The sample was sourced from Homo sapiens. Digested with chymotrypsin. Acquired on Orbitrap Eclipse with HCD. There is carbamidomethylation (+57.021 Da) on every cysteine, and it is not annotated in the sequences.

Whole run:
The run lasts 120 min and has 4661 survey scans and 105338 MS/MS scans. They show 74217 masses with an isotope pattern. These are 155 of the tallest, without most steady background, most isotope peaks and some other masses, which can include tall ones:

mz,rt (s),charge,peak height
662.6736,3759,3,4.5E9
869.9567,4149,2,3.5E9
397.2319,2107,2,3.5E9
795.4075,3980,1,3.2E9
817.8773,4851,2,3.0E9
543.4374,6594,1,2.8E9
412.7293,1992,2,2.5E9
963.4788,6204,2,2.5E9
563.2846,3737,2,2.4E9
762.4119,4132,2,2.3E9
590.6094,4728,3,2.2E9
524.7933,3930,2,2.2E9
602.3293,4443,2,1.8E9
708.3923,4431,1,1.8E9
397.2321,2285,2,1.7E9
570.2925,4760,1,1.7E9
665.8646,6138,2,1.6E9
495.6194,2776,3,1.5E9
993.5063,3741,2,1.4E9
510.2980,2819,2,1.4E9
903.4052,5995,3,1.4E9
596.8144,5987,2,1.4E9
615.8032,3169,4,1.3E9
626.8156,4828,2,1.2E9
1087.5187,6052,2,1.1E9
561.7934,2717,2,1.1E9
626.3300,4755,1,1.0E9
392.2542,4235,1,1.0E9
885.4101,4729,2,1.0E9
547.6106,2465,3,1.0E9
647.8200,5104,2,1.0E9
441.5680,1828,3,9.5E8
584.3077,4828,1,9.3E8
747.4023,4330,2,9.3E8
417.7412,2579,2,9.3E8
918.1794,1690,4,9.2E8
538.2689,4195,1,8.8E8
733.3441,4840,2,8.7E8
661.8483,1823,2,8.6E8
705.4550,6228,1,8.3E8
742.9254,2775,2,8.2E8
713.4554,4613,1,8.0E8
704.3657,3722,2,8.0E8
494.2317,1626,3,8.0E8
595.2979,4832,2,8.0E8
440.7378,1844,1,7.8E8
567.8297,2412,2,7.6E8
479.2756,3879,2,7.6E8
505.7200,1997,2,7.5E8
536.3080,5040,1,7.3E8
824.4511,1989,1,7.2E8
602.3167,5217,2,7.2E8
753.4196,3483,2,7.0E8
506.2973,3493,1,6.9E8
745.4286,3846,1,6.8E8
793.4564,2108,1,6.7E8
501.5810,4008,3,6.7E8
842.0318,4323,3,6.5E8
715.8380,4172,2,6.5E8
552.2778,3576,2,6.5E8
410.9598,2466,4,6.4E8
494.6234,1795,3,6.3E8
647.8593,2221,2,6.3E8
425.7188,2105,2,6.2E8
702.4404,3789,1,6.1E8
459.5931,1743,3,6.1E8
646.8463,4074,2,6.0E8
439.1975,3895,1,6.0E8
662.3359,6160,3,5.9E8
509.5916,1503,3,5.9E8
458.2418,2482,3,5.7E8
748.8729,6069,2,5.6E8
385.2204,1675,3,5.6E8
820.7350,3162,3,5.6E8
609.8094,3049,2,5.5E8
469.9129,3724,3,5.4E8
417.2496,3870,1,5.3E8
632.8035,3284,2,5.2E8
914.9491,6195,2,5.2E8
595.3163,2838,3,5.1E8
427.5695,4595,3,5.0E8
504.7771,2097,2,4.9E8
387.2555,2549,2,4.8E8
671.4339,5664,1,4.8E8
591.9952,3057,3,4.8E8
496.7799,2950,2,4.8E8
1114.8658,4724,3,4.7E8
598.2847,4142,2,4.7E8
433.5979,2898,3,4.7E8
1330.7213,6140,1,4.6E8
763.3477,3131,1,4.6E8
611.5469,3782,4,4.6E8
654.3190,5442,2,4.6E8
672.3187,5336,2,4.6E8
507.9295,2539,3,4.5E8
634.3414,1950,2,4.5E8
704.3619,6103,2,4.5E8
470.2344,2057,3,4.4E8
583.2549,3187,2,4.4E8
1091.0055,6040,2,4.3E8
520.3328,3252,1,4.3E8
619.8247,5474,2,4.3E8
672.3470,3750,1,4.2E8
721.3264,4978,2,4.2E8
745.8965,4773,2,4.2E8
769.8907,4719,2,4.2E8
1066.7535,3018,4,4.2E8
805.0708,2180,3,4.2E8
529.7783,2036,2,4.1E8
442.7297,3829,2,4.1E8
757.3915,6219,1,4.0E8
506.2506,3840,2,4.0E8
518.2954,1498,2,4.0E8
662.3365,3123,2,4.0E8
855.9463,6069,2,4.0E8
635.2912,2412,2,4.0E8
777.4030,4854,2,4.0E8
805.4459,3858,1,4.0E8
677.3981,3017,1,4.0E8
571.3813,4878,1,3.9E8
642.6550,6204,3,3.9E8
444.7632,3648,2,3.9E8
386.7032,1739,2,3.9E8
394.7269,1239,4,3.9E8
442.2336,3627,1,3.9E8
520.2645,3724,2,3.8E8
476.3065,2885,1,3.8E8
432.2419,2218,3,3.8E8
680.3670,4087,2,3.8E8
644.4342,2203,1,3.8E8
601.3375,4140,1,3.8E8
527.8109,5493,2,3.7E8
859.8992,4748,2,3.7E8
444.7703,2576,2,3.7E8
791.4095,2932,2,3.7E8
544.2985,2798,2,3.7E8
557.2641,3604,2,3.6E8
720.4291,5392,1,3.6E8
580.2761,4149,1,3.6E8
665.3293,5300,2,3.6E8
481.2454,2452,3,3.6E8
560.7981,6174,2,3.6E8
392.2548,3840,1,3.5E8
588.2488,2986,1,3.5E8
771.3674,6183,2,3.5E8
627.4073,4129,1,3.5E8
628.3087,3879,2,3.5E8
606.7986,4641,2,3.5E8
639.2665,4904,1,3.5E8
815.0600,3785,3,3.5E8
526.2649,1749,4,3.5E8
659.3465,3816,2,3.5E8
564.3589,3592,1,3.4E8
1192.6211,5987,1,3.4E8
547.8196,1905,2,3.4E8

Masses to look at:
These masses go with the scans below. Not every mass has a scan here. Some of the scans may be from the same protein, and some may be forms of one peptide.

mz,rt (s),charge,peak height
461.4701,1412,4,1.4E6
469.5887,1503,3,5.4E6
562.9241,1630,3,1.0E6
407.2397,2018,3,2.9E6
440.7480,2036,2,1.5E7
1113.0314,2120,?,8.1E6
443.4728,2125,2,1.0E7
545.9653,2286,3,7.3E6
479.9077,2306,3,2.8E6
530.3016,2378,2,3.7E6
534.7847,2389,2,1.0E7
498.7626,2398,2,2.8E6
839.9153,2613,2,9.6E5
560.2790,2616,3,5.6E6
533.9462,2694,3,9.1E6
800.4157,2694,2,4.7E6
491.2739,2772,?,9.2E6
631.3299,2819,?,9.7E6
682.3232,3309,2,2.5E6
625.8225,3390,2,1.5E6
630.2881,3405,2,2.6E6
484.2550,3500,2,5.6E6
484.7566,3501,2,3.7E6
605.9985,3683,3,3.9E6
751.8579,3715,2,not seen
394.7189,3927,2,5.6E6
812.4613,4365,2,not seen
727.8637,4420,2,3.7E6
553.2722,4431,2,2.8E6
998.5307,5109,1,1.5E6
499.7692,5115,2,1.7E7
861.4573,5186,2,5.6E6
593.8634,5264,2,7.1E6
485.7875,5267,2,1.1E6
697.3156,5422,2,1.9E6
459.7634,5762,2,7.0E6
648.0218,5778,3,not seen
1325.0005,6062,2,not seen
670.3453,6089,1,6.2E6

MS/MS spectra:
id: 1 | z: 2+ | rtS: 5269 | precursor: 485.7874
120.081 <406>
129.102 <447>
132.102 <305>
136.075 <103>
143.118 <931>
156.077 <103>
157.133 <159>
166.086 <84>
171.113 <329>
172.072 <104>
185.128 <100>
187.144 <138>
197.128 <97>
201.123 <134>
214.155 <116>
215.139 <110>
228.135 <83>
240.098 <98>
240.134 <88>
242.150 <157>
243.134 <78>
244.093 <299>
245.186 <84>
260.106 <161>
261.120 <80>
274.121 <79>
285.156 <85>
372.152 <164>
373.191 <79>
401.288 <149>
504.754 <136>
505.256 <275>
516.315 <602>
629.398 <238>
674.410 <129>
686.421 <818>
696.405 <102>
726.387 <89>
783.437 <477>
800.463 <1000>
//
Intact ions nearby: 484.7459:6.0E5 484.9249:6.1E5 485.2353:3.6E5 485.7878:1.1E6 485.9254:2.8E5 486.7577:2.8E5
What it could be:
1. GLNGLDRLL | very strong, 99%
Fragment matches: 132.102 (y1) | 143.118 (a2) | 171.113 (b2) | 172.072 (internal-NG) | 228.135 (internal-LN) | 245.186 (y2) | 285.156 (b3) | 401.288 (y3) | 516.315 (y4) | 629.398 (y5) | 686.421 (y6) | 726.387 (b7) | 783.437 (y7-NH3) | 800.463 (y7)

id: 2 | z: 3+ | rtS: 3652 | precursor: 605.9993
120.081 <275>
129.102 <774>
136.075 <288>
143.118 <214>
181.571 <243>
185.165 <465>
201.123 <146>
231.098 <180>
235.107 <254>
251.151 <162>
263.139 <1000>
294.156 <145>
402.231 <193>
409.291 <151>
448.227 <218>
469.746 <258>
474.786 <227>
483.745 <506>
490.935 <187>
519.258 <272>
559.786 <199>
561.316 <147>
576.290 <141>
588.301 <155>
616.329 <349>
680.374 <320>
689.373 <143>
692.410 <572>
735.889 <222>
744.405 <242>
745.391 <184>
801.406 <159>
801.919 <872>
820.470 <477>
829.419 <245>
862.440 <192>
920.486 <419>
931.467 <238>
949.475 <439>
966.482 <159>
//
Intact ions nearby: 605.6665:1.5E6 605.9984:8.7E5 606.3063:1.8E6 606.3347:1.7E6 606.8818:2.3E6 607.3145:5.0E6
What it could be:
1. VIDQKIEGEVRERML as its M+1 isotope | very strong, 99%
Fragment matches: 185.165 (a2) | 402.231 (y6²⁺) | 559.786 (y9²⁺) | 616.329 (y10²⁺) | 680.374 (y11²⁺) | 735.889 (y12-NH3²⁺) | 744.405 (y12²⁺) | 801.919 (y13²⁺)

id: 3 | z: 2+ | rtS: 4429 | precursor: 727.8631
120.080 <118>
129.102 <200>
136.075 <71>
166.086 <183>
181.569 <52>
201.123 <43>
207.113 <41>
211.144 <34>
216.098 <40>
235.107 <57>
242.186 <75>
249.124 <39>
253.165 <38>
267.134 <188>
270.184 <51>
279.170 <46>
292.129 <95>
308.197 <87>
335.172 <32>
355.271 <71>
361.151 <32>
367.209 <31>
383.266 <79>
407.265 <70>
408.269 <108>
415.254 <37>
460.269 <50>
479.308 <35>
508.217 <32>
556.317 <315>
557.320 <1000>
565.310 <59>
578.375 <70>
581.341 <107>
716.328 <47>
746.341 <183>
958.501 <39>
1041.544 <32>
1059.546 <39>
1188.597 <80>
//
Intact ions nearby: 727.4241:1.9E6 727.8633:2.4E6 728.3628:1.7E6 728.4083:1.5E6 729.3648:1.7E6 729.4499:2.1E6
What it could be:
1. IKLLTDCNTETF | very strong, 99%
Fragment matches: 120.080 (immonium F) | 166.086 (y1) | 242.186 (b2) | 249.124 (y2-H2O) | 267.134 (y2) | 355.271 (b3) | 958.501 (b8) | 1041.544 (b9-H2O) | 1059.546 (b9) | 1188.597 (b10)

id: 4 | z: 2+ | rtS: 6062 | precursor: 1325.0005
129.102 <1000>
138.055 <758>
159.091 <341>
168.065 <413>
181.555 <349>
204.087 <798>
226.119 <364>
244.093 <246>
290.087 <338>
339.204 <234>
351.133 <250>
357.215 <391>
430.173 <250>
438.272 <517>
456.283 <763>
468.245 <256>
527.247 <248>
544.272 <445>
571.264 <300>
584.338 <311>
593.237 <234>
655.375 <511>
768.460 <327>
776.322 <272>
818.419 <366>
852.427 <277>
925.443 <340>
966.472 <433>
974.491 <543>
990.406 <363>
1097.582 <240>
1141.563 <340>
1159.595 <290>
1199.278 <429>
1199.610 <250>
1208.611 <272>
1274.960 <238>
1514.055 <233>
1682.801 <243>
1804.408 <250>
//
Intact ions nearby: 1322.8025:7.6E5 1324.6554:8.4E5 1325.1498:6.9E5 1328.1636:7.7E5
What it could be: no peptide assigned

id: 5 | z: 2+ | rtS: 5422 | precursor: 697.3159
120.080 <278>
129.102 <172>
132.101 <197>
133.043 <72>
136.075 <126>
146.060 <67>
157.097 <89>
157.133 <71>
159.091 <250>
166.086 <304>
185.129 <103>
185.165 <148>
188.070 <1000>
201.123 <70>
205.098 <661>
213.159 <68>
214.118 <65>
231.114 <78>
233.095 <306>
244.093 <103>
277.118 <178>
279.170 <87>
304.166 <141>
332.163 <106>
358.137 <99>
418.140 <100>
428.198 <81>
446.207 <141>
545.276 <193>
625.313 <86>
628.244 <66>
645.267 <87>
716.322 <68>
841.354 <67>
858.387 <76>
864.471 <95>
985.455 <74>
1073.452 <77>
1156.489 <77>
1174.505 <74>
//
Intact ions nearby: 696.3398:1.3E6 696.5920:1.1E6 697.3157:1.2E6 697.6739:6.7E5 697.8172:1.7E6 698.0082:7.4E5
What it could be:
1. TMVNVGMNDQVW | very strong, 99%
Fragment matches: 159.091 (immonium W) | 205.098 (y1) | 233.095 (b2) | 304.166 (y2) | 332.163 (b3) | 358.137 (internal-NDQ) | 418.140 (internal-GMND) | 428.198 (b4-H2O) | 446.207 (b4) | 545.276 (b5)

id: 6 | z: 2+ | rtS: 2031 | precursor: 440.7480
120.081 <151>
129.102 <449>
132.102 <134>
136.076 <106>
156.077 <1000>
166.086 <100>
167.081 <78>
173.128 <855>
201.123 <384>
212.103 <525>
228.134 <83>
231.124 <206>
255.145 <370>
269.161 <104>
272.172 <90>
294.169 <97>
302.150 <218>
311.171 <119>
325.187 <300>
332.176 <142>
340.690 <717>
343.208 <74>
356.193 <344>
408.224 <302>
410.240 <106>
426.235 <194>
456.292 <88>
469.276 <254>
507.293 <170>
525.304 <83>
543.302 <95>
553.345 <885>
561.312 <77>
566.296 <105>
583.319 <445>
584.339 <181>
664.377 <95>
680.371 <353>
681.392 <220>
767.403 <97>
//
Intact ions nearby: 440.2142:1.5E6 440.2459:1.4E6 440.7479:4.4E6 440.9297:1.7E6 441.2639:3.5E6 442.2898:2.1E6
What it could be:
1. ISPNITVH | very strong, 99%
Fragment matches: 156.077 (y1) | 173.128 (a2) | 201.123 (b2) | 212.103 (internal-PN) | 228.134 (internal-NI) | 255.145 (y2) | 325.187 (internal-PNI) | 332.176 (y6-NH3²⁺) | 340.690 (y6²⁺) | 356.193 (y3) | 426.235 (internal-PNIT) | 469.276 (y4) | 507.293 (b5-H2O) | 525.304 (b5) | 566.296 (y5-NH3) | 583.319 (y5) | 680.371 (y6) | 767.403 (y7)

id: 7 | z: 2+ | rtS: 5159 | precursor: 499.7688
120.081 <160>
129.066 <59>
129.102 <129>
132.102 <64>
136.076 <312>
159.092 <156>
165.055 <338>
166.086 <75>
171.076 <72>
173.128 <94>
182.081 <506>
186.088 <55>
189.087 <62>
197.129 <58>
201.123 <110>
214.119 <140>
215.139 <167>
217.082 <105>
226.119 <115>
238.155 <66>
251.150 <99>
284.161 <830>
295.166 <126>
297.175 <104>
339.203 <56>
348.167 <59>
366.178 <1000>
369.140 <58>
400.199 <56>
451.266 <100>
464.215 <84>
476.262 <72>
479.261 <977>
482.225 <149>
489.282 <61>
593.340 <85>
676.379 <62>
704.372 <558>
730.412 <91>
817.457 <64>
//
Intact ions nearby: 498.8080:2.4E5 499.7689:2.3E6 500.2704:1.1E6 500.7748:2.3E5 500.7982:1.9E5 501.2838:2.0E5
What it could be:
1. DIHIPQIY | very strong, 99%
Fragment matches: 136.076 (immonium Y) | 182.081 (y1) | 201.123 (a2) | 226.119 (internal-PQ) | 251.150 (internal-IH) | 295.166 (y2) | 339.203 (internal-IPQ) | 348.167 (b3-H2O) | 366.178 (b3) | 451.266 (a4) | 476.262 (internal-HIPQ) | 479.261 (b4) | 676.379 (a6) | 704.372 (b6) | 817.457 (b7)

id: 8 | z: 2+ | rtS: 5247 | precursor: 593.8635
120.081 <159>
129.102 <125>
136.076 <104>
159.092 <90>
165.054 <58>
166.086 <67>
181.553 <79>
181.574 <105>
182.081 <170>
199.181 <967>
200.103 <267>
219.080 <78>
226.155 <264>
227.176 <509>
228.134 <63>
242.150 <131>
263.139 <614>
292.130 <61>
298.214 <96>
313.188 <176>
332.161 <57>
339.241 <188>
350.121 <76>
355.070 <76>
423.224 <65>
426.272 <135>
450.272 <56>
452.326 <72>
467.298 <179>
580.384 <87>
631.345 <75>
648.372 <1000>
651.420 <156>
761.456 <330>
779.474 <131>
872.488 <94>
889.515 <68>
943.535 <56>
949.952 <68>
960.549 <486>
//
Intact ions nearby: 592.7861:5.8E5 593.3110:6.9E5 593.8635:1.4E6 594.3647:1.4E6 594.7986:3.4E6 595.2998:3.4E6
What it could be:
1. LIAQLPKLQY | very strong, 99%
Fragment matches: 136.076 (immonium Y) | 182.081 (y1) | 199.181 (a2) | 200.103 (internal-AQ) | 226.155 (internal-PK) | 227.176 (b2) | 242.150 (internal-QL) | 292.130 (y2-H2O) | 298.214 (b3) | 313.188 (internal-IAQ) | 339.241 (internal-LPK) | 423.224 (y3) | 426.272 (b4) | 452.326 (internal-LPKL) | 467.298 (internal-QLPK) | 631.345 (y5-NH3) | 648.372 (y5) | 761.456 (y6) | 872.488 (y7-NH3) | 889.515 (y7) | 960.549 (y8)

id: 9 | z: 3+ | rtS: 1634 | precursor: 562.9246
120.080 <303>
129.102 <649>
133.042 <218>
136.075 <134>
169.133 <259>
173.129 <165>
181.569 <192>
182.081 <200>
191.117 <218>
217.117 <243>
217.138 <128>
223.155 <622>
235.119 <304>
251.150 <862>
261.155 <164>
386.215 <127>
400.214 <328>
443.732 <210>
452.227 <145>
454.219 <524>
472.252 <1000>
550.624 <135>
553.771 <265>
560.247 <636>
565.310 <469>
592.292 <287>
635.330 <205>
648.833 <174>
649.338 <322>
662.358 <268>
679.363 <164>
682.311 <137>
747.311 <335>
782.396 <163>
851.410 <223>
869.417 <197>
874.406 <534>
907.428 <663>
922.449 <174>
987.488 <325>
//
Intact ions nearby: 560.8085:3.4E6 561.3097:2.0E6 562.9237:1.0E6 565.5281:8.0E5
What it could be:
1. LMLHTADSACDPNNK | strong, 90%
Fragment matches: 129.102 (y1-H2O) | 133.042 (immonium C(cam)) | 217.138 (a2) | 261.155 (y2) | 472.252 (y4) | 649.338 (b6-H2O) | 747.311 (y6) | 782.396 (b7) | 851.410 (b8-H2O) | 869.417 (b8) | 922.449 (b9-H2O)

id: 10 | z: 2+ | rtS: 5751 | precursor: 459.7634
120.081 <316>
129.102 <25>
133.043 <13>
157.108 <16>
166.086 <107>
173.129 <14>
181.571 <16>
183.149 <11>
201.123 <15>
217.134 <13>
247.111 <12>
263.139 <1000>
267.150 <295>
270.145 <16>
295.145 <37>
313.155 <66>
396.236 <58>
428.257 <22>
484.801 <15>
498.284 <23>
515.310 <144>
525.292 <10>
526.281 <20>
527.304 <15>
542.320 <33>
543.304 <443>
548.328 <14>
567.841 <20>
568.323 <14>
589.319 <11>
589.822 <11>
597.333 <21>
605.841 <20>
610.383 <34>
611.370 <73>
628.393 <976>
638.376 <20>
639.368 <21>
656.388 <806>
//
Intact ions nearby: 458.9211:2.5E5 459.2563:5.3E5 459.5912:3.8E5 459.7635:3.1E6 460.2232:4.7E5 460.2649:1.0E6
What it could be:
1. RPAAFLPF | very strong, 98%
Fragment matches: 120.081 (immonium F) | 166.086 (y1) | 263.139 (y2) | 396.236 (b4) | 515.310 (a5) | 525.292 (b5-H2O) | 526.281 (b5-NH3) | 543.304 (b5) | 628.393 (a6) | 638.376 (b6-H2O) | 639.368 (b6-NH3) | 656.388 (b6)

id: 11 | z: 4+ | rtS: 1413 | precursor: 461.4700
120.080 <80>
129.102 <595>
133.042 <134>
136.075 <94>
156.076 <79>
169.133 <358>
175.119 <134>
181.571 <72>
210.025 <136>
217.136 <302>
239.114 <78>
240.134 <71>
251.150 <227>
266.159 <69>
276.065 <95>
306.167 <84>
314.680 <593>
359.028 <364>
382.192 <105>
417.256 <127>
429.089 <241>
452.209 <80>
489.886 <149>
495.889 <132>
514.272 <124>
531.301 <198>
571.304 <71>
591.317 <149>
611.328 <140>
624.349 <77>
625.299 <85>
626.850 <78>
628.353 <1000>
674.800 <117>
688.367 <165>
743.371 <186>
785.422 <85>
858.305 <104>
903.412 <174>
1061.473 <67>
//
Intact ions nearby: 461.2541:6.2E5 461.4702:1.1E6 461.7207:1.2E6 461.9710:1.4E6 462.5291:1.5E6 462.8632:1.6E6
Compared with scan 9, this peptide measures about 156.10 Da heavier. Moved by the same mass: scan 9's y2 to 417.256 (y3 here), y4 to 628.353 (y5 here), y6 to 903.412 (y7 here).
What it could be:
1. LMLHTADSACDPNNKR | very strong, 99%
Fragment matches: 133.042 (immonium C(cam)) | 175.119 (y1) | 217.136 (a2) | 239.114 (internal-HT) | 251.150 (internal-LH) | 276.065 (internal-CD) | 306.167 (y5-NH3²⁺) | 314.680 (y5²⁺) | 382.192 (internal-MLH) | 417.256 (y3) | 452.209 (y7²⁺) | 495.889 (y13³⁺) | 514.272 (y4-NH3) | 531.301 (y4) | 611.328 (y5-NH3) | 628.353 (y5) | 674.800 (y12²⁺) | 903.412 (y7) | 1061.473 (y9)

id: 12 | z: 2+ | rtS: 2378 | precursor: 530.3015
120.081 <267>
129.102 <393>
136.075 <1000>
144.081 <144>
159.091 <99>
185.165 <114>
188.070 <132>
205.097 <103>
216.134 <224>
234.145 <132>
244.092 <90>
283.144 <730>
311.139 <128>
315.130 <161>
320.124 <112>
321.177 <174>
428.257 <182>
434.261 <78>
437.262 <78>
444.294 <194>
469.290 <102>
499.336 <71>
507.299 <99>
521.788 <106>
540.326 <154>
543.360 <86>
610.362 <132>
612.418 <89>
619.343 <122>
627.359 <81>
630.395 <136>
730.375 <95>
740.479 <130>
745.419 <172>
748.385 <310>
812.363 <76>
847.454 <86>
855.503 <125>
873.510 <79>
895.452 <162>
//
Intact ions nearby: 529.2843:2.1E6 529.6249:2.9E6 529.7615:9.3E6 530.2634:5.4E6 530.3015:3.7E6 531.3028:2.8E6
What it could be:
1. LRTKIQDW | strong, 90%
Fragment matches: 159.091 (immonium W) | 205.097 (y1) | 320.124 (y2) | 428.257 (b7²⁺) | 499.336 (b4) | 521.788 (p-NH3²⁺) | 612.418 (b5) | 740.479 (b6) | 855.503 (b7)

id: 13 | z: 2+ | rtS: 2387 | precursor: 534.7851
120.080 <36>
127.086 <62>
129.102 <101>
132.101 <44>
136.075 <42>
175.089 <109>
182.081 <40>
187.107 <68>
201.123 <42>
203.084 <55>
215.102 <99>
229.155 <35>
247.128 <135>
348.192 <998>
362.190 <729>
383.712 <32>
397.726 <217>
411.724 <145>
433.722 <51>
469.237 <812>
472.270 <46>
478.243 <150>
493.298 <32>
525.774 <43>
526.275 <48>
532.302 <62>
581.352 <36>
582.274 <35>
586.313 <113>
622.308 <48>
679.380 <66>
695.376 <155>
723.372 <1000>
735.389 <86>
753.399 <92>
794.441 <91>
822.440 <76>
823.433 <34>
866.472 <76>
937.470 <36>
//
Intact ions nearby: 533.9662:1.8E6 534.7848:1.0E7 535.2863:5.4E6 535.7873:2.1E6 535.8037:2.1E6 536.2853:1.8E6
What it could be:
1. AMIRGGHVDL | very strong, 99%
Fragment matches: 132.101 (y1) | 175.089 (a2) | 187.107 (internal-VD-CO) | 203.084 (b2) | 215.102 (internal-VD) | 247.128 (y2) | 362.190 (b7²⁺) | 411.724 (b8²⁺) | 469.237 (b9²⁺) | 472.270 (b4) | 525.774 (p-H2O²⁺) | 526.275 (p-NH3²⁺) | 586.313 (b6) | 695.376 (a7) | 723.372 (b7) | 735.389 (y7-H2O) | 753.399 (y7) | 794.441 (a8) | 822.440 (b8) | 937.470 (b9)

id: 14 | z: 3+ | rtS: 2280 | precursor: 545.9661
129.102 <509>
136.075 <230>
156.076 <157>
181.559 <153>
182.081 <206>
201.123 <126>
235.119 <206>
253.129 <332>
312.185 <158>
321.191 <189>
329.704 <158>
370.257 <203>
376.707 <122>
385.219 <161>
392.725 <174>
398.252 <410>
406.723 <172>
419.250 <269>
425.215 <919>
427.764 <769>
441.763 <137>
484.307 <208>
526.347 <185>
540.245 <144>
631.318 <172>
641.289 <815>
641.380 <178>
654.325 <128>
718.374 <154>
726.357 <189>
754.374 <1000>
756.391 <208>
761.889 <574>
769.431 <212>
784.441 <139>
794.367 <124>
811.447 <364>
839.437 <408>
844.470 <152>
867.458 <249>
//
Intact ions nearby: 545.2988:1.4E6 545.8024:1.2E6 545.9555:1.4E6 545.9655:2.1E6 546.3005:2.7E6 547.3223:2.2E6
What it could be:
1. RQIKDQILTDSRY | very strong, 99%
Fragment matches: 136.075 (immonium Y) | 182.081 (y1) | 312.185 (b5-H2O²⁺) | 321.191 (b5²⁺) | 370.257 (a3) | 376.707 (b6-NH3²⁺) | 385.219 (b6²⁺) | 398.252 (b3) | 425.215 (y3) | 441.763 (b7²⁺) | 526.347 (b4) | 540.245 (y4) | 641.289 (y5) | 641.380 (b5) | 754.374 (y6) | 769.431 (b6) | 867.458 (y7)

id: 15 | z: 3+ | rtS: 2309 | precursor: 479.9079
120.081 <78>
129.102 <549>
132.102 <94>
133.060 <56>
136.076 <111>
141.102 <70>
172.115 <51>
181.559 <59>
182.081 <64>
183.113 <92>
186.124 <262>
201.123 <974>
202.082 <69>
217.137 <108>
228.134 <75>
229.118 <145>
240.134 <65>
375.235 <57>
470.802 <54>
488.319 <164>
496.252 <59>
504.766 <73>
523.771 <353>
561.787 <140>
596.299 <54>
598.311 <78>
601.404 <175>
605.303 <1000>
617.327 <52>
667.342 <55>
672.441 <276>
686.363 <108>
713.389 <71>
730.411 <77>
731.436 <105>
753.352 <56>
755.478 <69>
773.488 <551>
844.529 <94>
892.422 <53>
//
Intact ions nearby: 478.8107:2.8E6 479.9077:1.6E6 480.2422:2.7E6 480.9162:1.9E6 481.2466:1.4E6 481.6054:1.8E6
What it could be:
1. DLSNVREQASRY | very strong, 99%
Fragment matches: 136.076 (immonium Y) | 182.081 (y1) | 201.123 (a2) | 202.082 (internal-SN) | 229.118 (b2) | 496.252 (y4) | 504.766 (y8²⁺) | 561.787 (y9²⁺) | 596.299 (y10-H2O²⁺) | 605.303 (y10²⁺) | 753.352 (y6) | 892.422 (y7-NH3)
Looks chimeric with: GKTAIISRL (2+), giving 132.102 (y1) | 186.124 (b2) | 375.235 (y3) | 488.319 (y4) | 601.404 (y5) | 672.441 (y6) | 773.488 (y7)

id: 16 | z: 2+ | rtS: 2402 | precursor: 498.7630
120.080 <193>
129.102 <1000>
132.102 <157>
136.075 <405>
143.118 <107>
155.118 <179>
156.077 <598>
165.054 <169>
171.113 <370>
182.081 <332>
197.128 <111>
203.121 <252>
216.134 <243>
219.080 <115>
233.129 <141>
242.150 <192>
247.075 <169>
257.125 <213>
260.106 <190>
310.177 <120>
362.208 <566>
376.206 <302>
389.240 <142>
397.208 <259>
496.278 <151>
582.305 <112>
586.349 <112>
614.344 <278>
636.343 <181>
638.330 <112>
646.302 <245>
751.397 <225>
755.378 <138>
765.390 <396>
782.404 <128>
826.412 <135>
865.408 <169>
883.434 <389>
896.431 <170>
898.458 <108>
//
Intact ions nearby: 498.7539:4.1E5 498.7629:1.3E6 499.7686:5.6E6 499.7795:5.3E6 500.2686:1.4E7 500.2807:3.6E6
What it could be:
1. LGAMQVSKY | very strong, 99%
Fragment matches: 136.075 (immonium Y) | 143.118 (a2) | 171.113 (b2) | 182.081 (y1) | 242.150 (b3) | 260.106 (internal-GAM) | 310.177 (y2) | 397.208 (y3) | 496.278 (y4) | 582.305 (b6-H2O) | 755.378 (y6) | 826.412 (y7) | 883.434 (y8)

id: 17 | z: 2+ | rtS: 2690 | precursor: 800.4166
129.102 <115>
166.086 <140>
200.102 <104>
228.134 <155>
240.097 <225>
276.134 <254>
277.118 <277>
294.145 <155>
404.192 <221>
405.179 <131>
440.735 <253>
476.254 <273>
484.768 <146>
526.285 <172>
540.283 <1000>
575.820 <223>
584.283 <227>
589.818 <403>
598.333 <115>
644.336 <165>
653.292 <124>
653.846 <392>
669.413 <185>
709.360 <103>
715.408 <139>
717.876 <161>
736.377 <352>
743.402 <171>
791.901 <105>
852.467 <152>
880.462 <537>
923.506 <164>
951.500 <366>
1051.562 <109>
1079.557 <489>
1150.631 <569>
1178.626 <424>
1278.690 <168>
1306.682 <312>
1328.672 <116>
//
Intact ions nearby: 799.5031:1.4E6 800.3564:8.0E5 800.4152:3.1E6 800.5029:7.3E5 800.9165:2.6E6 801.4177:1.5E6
What it could be:
1. ATVSERVHAQVQQF | very strong, 99%
Fragment matches: 166.086 (y1) | 200.102 (internal-AQ) | 228.134 (internal-QV) | 276.134 (y2-H2O) | 277.118 (y2-NH3) | 294.145 (y2) | 404.192 (y3-H2O) | 405.179 (y3-NH3) | 440.735 (b8²⁺) | 476.254 (b9²⁺) | 540.283 (b10²⁺) | 589.818 (b11²⁺) | 644.336 (b6) | 653.846 (b12²⁺) | 709.360 (b13-NH3²⁺) | 715.408 (a7) | 717.876 (b13²⁺) | 743.402 (b7) | 791.901 (p-NH3²⁺) | 852.467 (a8) | 880.462 (b8) | 923.506 (a9) | 951.500 (b9) | 1051.562 (a10) | 1079.557 (b10) | 1150.631 (a11) | 1178.626 (b11) | 1278.690 (a12) | 1306.682 (b12) | 1328.672 (y11)

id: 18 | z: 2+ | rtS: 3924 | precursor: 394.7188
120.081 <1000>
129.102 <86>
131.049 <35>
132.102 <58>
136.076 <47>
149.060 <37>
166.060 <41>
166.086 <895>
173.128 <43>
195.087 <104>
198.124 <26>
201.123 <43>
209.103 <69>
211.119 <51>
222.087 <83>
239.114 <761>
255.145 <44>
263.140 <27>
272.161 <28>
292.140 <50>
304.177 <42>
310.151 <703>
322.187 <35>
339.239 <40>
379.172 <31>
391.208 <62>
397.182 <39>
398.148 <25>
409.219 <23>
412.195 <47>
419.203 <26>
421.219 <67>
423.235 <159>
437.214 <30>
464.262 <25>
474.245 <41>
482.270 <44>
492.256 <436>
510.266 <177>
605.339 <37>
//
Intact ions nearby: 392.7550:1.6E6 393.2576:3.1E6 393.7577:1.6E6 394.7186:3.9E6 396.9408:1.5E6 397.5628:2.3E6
What it could be:
1. THAISIF | moderate, 80%
Fragment matches: 120.081 (immonium F) | 166.086 (y1) | 173.128 (internal-IS-CO) | 201.123 (internal-IS) | 209.103 (internal-HA) | 211.119 (a2) | 239.114 (b2) | 272.161 (internal-AIS) | 292.140 (b3-H2O) | 310.151 (b3) | 322.187 (internal-HAI) | 409.219 (internal-HAIS) | 423.235 (b4) | 482.270 (a5) | 492.256 (b5-H2O) | 510.266 (b5) | 605.339 (b6-H2O)

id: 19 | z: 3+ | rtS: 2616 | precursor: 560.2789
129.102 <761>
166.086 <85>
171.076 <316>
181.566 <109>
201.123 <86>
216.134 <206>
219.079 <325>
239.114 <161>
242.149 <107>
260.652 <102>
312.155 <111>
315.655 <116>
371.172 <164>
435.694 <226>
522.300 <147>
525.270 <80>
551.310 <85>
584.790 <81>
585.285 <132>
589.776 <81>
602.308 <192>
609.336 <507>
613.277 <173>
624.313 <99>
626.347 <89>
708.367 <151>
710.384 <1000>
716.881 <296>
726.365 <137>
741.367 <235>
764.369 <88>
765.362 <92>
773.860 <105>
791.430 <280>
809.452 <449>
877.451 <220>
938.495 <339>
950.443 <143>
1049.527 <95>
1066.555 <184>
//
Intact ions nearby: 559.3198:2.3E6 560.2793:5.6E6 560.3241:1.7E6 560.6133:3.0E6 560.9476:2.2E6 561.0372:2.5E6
What it could be:
1. DMKTHQEVTSSRLF | very strong, 99%
Fragment matches: 166.086 (y1) | 201.123 (internal-VT) | 219.079 (a2) | 239.114 (internal-TH) | 371.172 (b6²⁺) | 435.694 (b7²⁺) | 522.300 (y4) | 525.270 (y9-NH3²⁺) | 585.285 (a5) | 602.308 (y10²⁺) | 609.336 (y5) | 613.277 (b5) | 708.367 (y12-NH3²⁺) | 710.384 (y6) | 716.881 (y12²⁺) | 809.452 (y7) | 938.495 (y8) | 1049.527 (y9-NH3) | 1066.555 (y9)

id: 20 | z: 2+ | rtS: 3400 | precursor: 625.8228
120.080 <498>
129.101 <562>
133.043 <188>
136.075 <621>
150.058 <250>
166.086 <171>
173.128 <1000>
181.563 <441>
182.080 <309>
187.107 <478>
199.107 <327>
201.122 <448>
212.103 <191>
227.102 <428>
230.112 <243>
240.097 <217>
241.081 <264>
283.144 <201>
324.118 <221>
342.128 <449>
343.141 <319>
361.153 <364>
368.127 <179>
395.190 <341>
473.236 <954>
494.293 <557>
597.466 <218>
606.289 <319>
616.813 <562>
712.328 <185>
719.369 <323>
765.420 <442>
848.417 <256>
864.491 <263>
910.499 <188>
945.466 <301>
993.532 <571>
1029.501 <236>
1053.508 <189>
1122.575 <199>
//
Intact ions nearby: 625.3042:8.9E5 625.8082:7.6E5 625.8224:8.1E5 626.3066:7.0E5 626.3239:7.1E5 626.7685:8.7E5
What it could be:
1. QEEVSRIINY | very strong, 99%
Fragment matches: 136.075 (immonium Y) | 182.080 (y1) | 230.112 (a2) | 240.097 (b2-H2O) | 241.081 (b2-NH3) | 616.813 (p-H2O²⁺) | 712.328 (b6-NH3) | 765.420 (y6) | 864.491 (y7) | 993.532 (y8) | 1122.575 (y9)

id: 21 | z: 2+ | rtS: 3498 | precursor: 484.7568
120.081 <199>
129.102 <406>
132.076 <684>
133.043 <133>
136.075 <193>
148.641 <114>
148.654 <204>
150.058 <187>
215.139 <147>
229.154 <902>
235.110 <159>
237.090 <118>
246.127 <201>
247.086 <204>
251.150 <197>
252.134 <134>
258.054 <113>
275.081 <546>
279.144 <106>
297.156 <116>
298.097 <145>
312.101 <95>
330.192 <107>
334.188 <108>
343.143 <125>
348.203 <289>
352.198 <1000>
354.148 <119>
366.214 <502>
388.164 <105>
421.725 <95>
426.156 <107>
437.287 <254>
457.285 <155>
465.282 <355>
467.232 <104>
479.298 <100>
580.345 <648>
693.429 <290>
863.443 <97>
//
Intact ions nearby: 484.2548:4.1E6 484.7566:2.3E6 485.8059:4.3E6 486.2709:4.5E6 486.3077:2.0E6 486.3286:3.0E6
What it could be:
1. NCITIHPL as its M+1 isotope | very strong, 99%
Fragment matches: 133.043 (immonium C(cam)) | 229.154 (y2) | 247.086 (a2) | 258.054 (b2-NH3) | 275.081 (b2) | 334.188 (internal-TIH-H2O) | 348.203 (y3-H2O) | 352.198 (internal-TIH) | 366.214 (y3) | 388.164 (b3) | 465.282 (internal-ITIH) | 479.298 (y4) | 580.345 (y5) | 693.429 (y6)

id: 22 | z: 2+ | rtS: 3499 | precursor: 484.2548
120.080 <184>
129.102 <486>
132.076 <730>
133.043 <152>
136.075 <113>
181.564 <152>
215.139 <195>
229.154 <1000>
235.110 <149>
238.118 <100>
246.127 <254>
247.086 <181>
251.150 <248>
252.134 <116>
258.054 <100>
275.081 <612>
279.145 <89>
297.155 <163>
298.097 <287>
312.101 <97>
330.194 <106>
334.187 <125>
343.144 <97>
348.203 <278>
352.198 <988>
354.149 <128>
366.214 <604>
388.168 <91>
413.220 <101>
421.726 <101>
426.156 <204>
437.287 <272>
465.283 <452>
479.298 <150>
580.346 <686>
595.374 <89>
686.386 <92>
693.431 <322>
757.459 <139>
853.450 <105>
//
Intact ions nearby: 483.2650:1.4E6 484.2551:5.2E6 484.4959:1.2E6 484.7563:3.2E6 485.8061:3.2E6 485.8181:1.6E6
What it could be:
1. NCITIHPL | very strong, 99%
Fragment matches: 133.043 (immonium C(cam)) | 229.154 (y2) | 247.086 (a2) | 258.054 (b2-NH3) | 275.081 (b2) | 334.187 (internal-TIH-H2O) | 348.203 (y3-H2O) | 352.198 (internal-TIH) | 366.214 (y3) | 388.168 (b3) | 465.283 (internal-ITIH) | 479.298 (y4) | 580.346 (y5) | 693.431 (y6)

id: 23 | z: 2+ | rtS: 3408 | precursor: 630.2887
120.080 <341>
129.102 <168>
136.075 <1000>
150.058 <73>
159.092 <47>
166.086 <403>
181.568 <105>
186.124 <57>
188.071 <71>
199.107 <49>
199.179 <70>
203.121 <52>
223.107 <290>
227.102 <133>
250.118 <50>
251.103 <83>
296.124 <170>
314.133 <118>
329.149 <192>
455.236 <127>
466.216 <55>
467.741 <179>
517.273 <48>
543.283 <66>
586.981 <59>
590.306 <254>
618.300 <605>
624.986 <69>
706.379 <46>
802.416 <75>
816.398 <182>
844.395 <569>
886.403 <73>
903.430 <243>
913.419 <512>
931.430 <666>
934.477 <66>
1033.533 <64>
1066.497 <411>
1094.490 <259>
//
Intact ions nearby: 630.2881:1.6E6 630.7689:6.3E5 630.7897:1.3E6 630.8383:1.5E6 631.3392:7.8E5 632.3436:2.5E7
What it could be:
1. RPSNYPESYF | very strong, 99%
Fragment matches: 120.080 (immonium F) | 136.075 (immonium Y) | 166.086 (y1) | 199.107 (internal-PE-CO) | 223.107 (internal-SY-CO) | 227.102 (internal-PE) | 251.103 (internal-SY) | 296.124 (internal-PES-H2O) | 314.133 (internal-PES) | 329.149 (y2) | 455.236 (b4) | 466.216 (b8²⁺) | 590.306 (a5) | 618.300 (b5) | 816.398 (a7) | 844.395 (b7) | 903.430 (a8) | 913.419 (b8-H2O) | 931.430 (b8) | 1066.497 (a9) | 1094.490 (b9)

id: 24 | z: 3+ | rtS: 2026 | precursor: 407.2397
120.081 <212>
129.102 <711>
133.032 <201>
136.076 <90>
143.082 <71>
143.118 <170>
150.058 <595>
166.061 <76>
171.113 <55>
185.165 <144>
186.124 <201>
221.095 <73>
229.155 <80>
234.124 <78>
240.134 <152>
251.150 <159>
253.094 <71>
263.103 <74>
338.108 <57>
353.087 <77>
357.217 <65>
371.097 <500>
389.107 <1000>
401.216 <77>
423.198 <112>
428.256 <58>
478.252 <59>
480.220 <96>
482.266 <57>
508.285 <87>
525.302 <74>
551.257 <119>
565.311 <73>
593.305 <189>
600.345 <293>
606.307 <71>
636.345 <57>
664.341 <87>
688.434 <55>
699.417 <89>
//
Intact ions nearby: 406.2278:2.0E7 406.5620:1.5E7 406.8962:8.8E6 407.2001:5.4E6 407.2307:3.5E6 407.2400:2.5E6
What it could be:
1. AVFDVDKKKGL | very weak, 35%
Fragment matches: 120.081 (immonium F) | 143.118 (a2) | 171.113 (b2) | 525.302 (y9²⁺) | 688.434 (y6)

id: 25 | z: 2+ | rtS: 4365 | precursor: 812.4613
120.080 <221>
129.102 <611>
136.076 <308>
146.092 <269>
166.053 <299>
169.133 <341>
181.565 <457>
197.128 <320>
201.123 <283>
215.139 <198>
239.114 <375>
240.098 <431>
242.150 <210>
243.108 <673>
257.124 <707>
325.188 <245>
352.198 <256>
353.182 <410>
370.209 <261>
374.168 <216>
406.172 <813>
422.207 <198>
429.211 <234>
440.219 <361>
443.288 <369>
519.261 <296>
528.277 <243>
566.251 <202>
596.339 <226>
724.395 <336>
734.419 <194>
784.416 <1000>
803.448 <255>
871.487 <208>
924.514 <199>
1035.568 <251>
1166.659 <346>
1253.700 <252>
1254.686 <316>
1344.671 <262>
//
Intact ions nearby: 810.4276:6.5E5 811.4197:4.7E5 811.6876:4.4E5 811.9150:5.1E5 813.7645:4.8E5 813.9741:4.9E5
What it could be:
1. QQISPVVGDKQPTIL as its M+1 isotope | strong, 90%
Fragment matches: 239.114 (b2-H2O) | 240.098 (b2-NH3) | 257.124 (b2) | 352.198 (b3-H2O) | 353.182 (b3-NH3) | 370.209 (b3) | 429.211 (internal-GDKQ) | 440.219 (b4-NH3) | 443.288 (y4) | 596.339 (internal-PVVGDK) | 734.419 (b7-H2O) | 803.448 (p-NH3²⁺) | 871.487 (y8) | 1166.659 (y11) | 1253.700 (y12)

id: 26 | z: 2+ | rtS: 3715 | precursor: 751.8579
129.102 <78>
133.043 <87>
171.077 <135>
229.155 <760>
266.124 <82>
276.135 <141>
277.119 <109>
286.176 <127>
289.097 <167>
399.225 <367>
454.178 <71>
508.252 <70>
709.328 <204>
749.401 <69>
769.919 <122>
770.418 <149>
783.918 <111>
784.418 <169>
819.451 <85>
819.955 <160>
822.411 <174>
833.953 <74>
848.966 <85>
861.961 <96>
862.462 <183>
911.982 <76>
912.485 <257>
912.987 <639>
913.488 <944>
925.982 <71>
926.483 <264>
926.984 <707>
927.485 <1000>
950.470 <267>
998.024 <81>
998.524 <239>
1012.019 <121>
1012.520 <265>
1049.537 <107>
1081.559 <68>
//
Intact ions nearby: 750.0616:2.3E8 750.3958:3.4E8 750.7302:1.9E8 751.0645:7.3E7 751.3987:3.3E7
What it could be:
1. HQLESNLQVCQF | strong, 90%
Fragment matches: 133.043 (immonium C(cam)) | 266.124 (b2) | 276.135 (y2-H2O) | 277.119 (y2-NH3) | 454.178 (y3) | 508.252 (b4) | 709.328 (b6) | 822.411 (b7) | 950.470 (b8) | 1049.537 (b9)

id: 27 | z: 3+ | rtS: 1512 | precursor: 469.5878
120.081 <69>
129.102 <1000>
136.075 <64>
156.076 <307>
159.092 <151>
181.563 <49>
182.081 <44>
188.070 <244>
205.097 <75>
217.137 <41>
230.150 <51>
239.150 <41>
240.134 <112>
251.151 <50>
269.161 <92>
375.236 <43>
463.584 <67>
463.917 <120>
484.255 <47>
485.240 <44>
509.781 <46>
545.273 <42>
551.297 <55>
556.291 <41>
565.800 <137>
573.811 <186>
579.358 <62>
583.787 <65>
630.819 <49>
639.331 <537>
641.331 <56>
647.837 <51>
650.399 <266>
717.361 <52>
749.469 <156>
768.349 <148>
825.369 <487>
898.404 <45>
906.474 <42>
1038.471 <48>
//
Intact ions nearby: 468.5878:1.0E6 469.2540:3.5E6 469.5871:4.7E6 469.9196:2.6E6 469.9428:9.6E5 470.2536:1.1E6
What it could be:
1. KQMLSEKQTKW | strong, 90%
Fragment matches: 120.081 (b2-H2O²⁺) | 159.092 (immonium W) | 205.097 (y1) | 239.150 (b2-H2O) | 240.134 (b2-NH3) | 251.151 (b4²⁺) | 463.584 (p-H2O³⁺) | 463.917 (p-NH3³⁺) | 484.255 (b4-NH3) | 545.273 (y4-NH3) | 630.819 (y10-H2O²⁺) | 717.361 (b6) | 906.474 (y7)

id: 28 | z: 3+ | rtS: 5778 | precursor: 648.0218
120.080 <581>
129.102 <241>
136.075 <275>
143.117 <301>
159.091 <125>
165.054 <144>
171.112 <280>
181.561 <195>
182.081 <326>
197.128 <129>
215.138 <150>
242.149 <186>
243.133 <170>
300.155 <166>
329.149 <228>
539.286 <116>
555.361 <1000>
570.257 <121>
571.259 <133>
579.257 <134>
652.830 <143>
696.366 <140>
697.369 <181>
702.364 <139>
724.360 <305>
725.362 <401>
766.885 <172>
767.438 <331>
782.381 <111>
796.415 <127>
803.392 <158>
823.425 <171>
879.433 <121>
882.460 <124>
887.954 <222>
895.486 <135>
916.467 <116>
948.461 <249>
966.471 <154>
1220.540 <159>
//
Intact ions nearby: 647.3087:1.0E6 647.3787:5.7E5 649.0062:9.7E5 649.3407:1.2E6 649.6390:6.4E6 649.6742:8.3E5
What it could be:
1. IQQTLETVLLNEDGKQL | weak, 60%
Fragment matches: 242.149 (b2) | 243.133 (y2-NH3) | 696.366 (b6-NH3) | 796.415 (b7-H2O) | 803.392 (y7) | 895.486 (b8-H2O) | 916.467 (y8)

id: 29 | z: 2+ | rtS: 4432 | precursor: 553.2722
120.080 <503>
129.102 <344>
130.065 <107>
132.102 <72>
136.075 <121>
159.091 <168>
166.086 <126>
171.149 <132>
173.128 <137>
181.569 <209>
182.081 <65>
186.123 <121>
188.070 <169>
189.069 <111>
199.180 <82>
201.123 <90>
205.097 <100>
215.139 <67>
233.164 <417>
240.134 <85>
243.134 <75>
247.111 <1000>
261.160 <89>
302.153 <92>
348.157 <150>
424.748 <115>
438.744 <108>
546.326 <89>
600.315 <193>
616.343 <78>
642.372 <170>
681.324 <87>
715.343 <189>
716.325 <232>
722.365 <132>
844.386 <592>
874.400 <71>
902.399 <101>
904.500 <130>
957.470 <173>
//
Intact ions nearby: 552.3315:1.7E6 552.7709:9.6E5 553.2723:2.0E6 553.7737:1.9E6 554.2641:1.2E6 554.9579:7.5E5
What it could be:
1. FLEDYVRY as its M+1 isotope | very strong, 99%
Fragment matches: 120.080 (immonium F) | 136.075 (immonium Y) | 182.081 (y1) | 233.164 (a2) | 261.160 (b2) | 600.315 (y4) | 715.343 (y5) | 844.386 (y6) | 957.470 (y7)

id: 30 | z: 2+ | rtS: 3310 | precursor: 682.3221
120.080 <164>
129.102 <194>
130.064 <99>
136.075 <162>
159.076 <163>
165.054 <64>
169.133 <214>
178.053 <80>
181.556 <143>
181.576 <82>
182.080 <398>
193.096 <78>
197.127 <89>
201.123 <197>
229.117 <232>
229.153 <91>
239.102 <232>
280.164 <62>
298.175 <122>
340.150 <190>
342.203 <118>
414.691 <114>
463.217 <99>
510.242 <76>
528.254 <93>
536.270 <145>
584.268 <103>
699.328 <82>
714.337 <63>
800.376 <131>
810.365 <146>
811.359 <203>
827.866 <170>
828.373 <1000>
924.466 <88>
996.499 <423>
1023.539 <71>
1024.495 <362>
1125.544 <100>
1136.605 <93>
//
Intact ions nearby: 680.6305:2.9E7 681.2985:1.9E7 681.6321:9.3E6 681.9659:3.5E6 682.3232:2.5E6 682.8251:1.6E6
What it could be:
1. ENQRWNPVTGY | very strong, 99%
Fragment matches: 136.075 (immonium Y) | 159.076 (internal-TG) | 169.133 (internal-PV-CO) | 182.080 (y1) | 197.127 (internal-PV) | 201.123 (internal-VT) | 239.102 (y2) | 280.164 (internal-PVT-H2O) | 298.175 (internal-PVT) | 340.150 (y3) | 414.691 (b6²⁺) | 463.217 (b7²⁺) | 510.242 (b4-H2O) | 528.254 (b4) | 536.270 (y5) | 714.337 (b5) | 800.376 (a6) | 810.365 (b6-H2O) | 828.373 (b6) | 996.499 (a8) | 1024.495 (b8) | 1125.544 (b9)

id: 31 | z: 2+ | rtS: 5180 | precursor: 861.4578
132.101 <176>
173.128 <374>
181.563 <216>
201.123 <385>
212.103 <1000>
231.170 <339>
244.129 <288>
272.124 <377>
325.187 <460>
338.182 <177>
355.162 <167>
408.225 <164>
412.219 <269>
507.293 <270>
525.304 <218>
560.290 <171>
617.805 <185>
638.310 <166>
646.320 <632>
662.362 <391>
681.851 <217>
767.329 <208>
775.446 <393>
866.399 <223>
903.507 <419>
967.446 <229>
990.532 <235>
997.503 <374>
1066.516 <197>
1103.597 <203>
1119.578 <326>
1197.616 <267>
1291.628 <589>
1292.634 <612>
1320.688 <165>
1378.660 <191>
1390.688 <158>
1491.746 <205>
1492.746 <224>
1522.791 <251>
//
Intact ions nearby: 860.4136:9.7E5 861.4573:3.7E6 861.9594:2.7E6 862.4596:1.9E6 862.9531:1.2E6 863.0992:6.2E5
What it could be:
1. ISPNITVHLQSEN[Deamidated]GVL | weak, 40%
2. ISPNITVHLQ[Deamidated]SENGVL | very weak, 20%
The peaks do not settle the modification site.
Fragment matches for the leading candidate: 132.101 (y1) | 173.128 (a2) | 201.123 (b2) | 231.170 (y2) | 272.124 (internal-N[Deamidated]GV) | 325.187 (internal-PNI) | 338.182 (internal-TVH) | 412.219 (b4) | 507.293 (b5-H2O) | 525.304 (b5) | 662.362 (internal-PNITVH) | 997.503 (y9) | 1197.616 (y11) | 1491.746 (b14) | 1492.746 (b14 isotope)

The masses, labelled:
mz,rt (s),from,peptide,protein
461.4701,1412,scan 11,LMLHTADSACDPNNKR,WASHC5
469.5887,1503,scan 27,KQMLSEKQTKW,WASHC5
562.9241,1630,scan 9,LMLHTADSACDPNNK,WASHC5
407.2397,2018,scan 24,AVFDVDKKKGL (only a guess),"OXCT1, if the peptide is right"
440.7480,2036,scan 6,ISPNITVH,OXCT1
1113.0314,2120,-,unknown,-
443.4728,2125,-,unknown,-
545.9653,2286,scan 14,RQIKDQILTDSRY,WASHC5
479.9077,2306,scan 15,DLSNVREQASRY,WASHC5
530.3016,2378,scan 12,LRTKIQDW,WASHC5
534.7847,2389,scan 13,AMIRGGHVDL,OXCT1
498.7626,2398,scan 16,LGAMQVSKY,OXCT1 (or a close relative)
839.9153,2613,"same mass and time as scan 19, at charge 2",DMKTHQEVTSSRLF,WASHC5
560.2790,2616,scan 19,DMKTHQEVTSSRLF,WASHC5
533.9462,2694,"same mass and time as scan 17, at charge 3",ATVSERVHAQVQQF,WASHC5
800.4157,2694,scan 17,ATVSERVHAQVQQF,WASHC5
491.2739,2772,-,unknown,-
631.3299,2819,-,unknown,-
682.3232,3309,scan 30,ENQRWNPVTGY,TECPR1
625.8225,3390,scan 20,QEEVSRIINY,WASHC5
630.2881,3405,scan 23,RPSNYPESYF,WASHC5
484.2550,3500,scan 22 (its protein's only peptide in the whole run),NCITIHPL,CACFD1 (rests on one peptide)
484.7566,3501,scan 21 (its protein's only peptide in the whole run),NCITIHPL as its M+1 isotope,CACFD1 (rests on one peptide)
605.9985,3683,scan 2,VIDQKIEGEVRERML as its M+1 isotope,WASHC5
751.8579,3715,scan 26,HQLESNLQVCQF,WASHC5
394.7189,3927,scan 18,THAISIF (uncertain),"WASHC5, if the peptide is right"
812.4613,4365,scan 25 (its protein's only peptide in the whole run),QQISPVVGDKQPTIL as its M+1 isotope,MED16 (rests on one peptide)
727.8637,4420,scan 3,IKLLTDCNTETF,VPS53
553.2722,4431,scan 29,FLEDYVRY as its M+1 isotope,WASHC5
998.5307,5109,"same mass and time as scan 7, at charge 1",DIHIPQIY,OXCT1
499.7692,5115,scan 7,DIHIPQIY,OXCT1
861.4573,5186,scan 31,ISPNITVHLQSEN[Deamidated]GVL (only a guess),"OXCT1, if the peptide is right"
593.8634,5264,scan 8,LIAQLPKLQY,WASHC5
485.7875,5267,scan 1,GLNGLDRLL,WASHC5
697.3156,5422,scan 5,TMVNVGMNDQVW,TECPR1
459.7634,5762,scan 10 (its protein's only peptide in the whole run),RPAAFLPF,SFXN4 (rests on one peptide)
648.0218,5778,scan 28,IQQTLETVLLNEDGKQL (uncertain),"WASHC5, if the peptide is right"
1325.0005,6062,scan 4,unknown,-
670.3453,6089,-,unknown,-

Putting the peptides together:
- Scans 1, 2, 8, 9, 11, 12, 14, 15, 17, 19, 20, 23, 26, 27 and 29: 15 peptides of WASH complex subunit 5 (WASHC5, Q12768). These scans cover residues 152-166, 203-212, 319-344, 376-391, 393-405, 429-439, 512-523, 771-780, 790-797, 848-861, 872-880, 1047-1056 and 1128-1135 of its 1159 residues. Scans 18 and 28 may belong here too.
- Scans 5 and 30: 2 peptides of Tectonin beta-propeller repeat-containing protein 1 (TECPR1, Q7Z6L1). These scans cover residues 336-347 and 825-835 of its 1165 residues.
- Scans 6, 7, 13 and 16: 4 peptides of Succinyl-CoA:3-ketoacid coenzyme A transferase 1, mitochondrial (OXCT1, P55809). These scans cover residues 258-265, 333-340, 387-396 and 399-407 of its 520 residues. 1 of the peptides could also come from a close relative. Scans 24 and 31 may belong here too.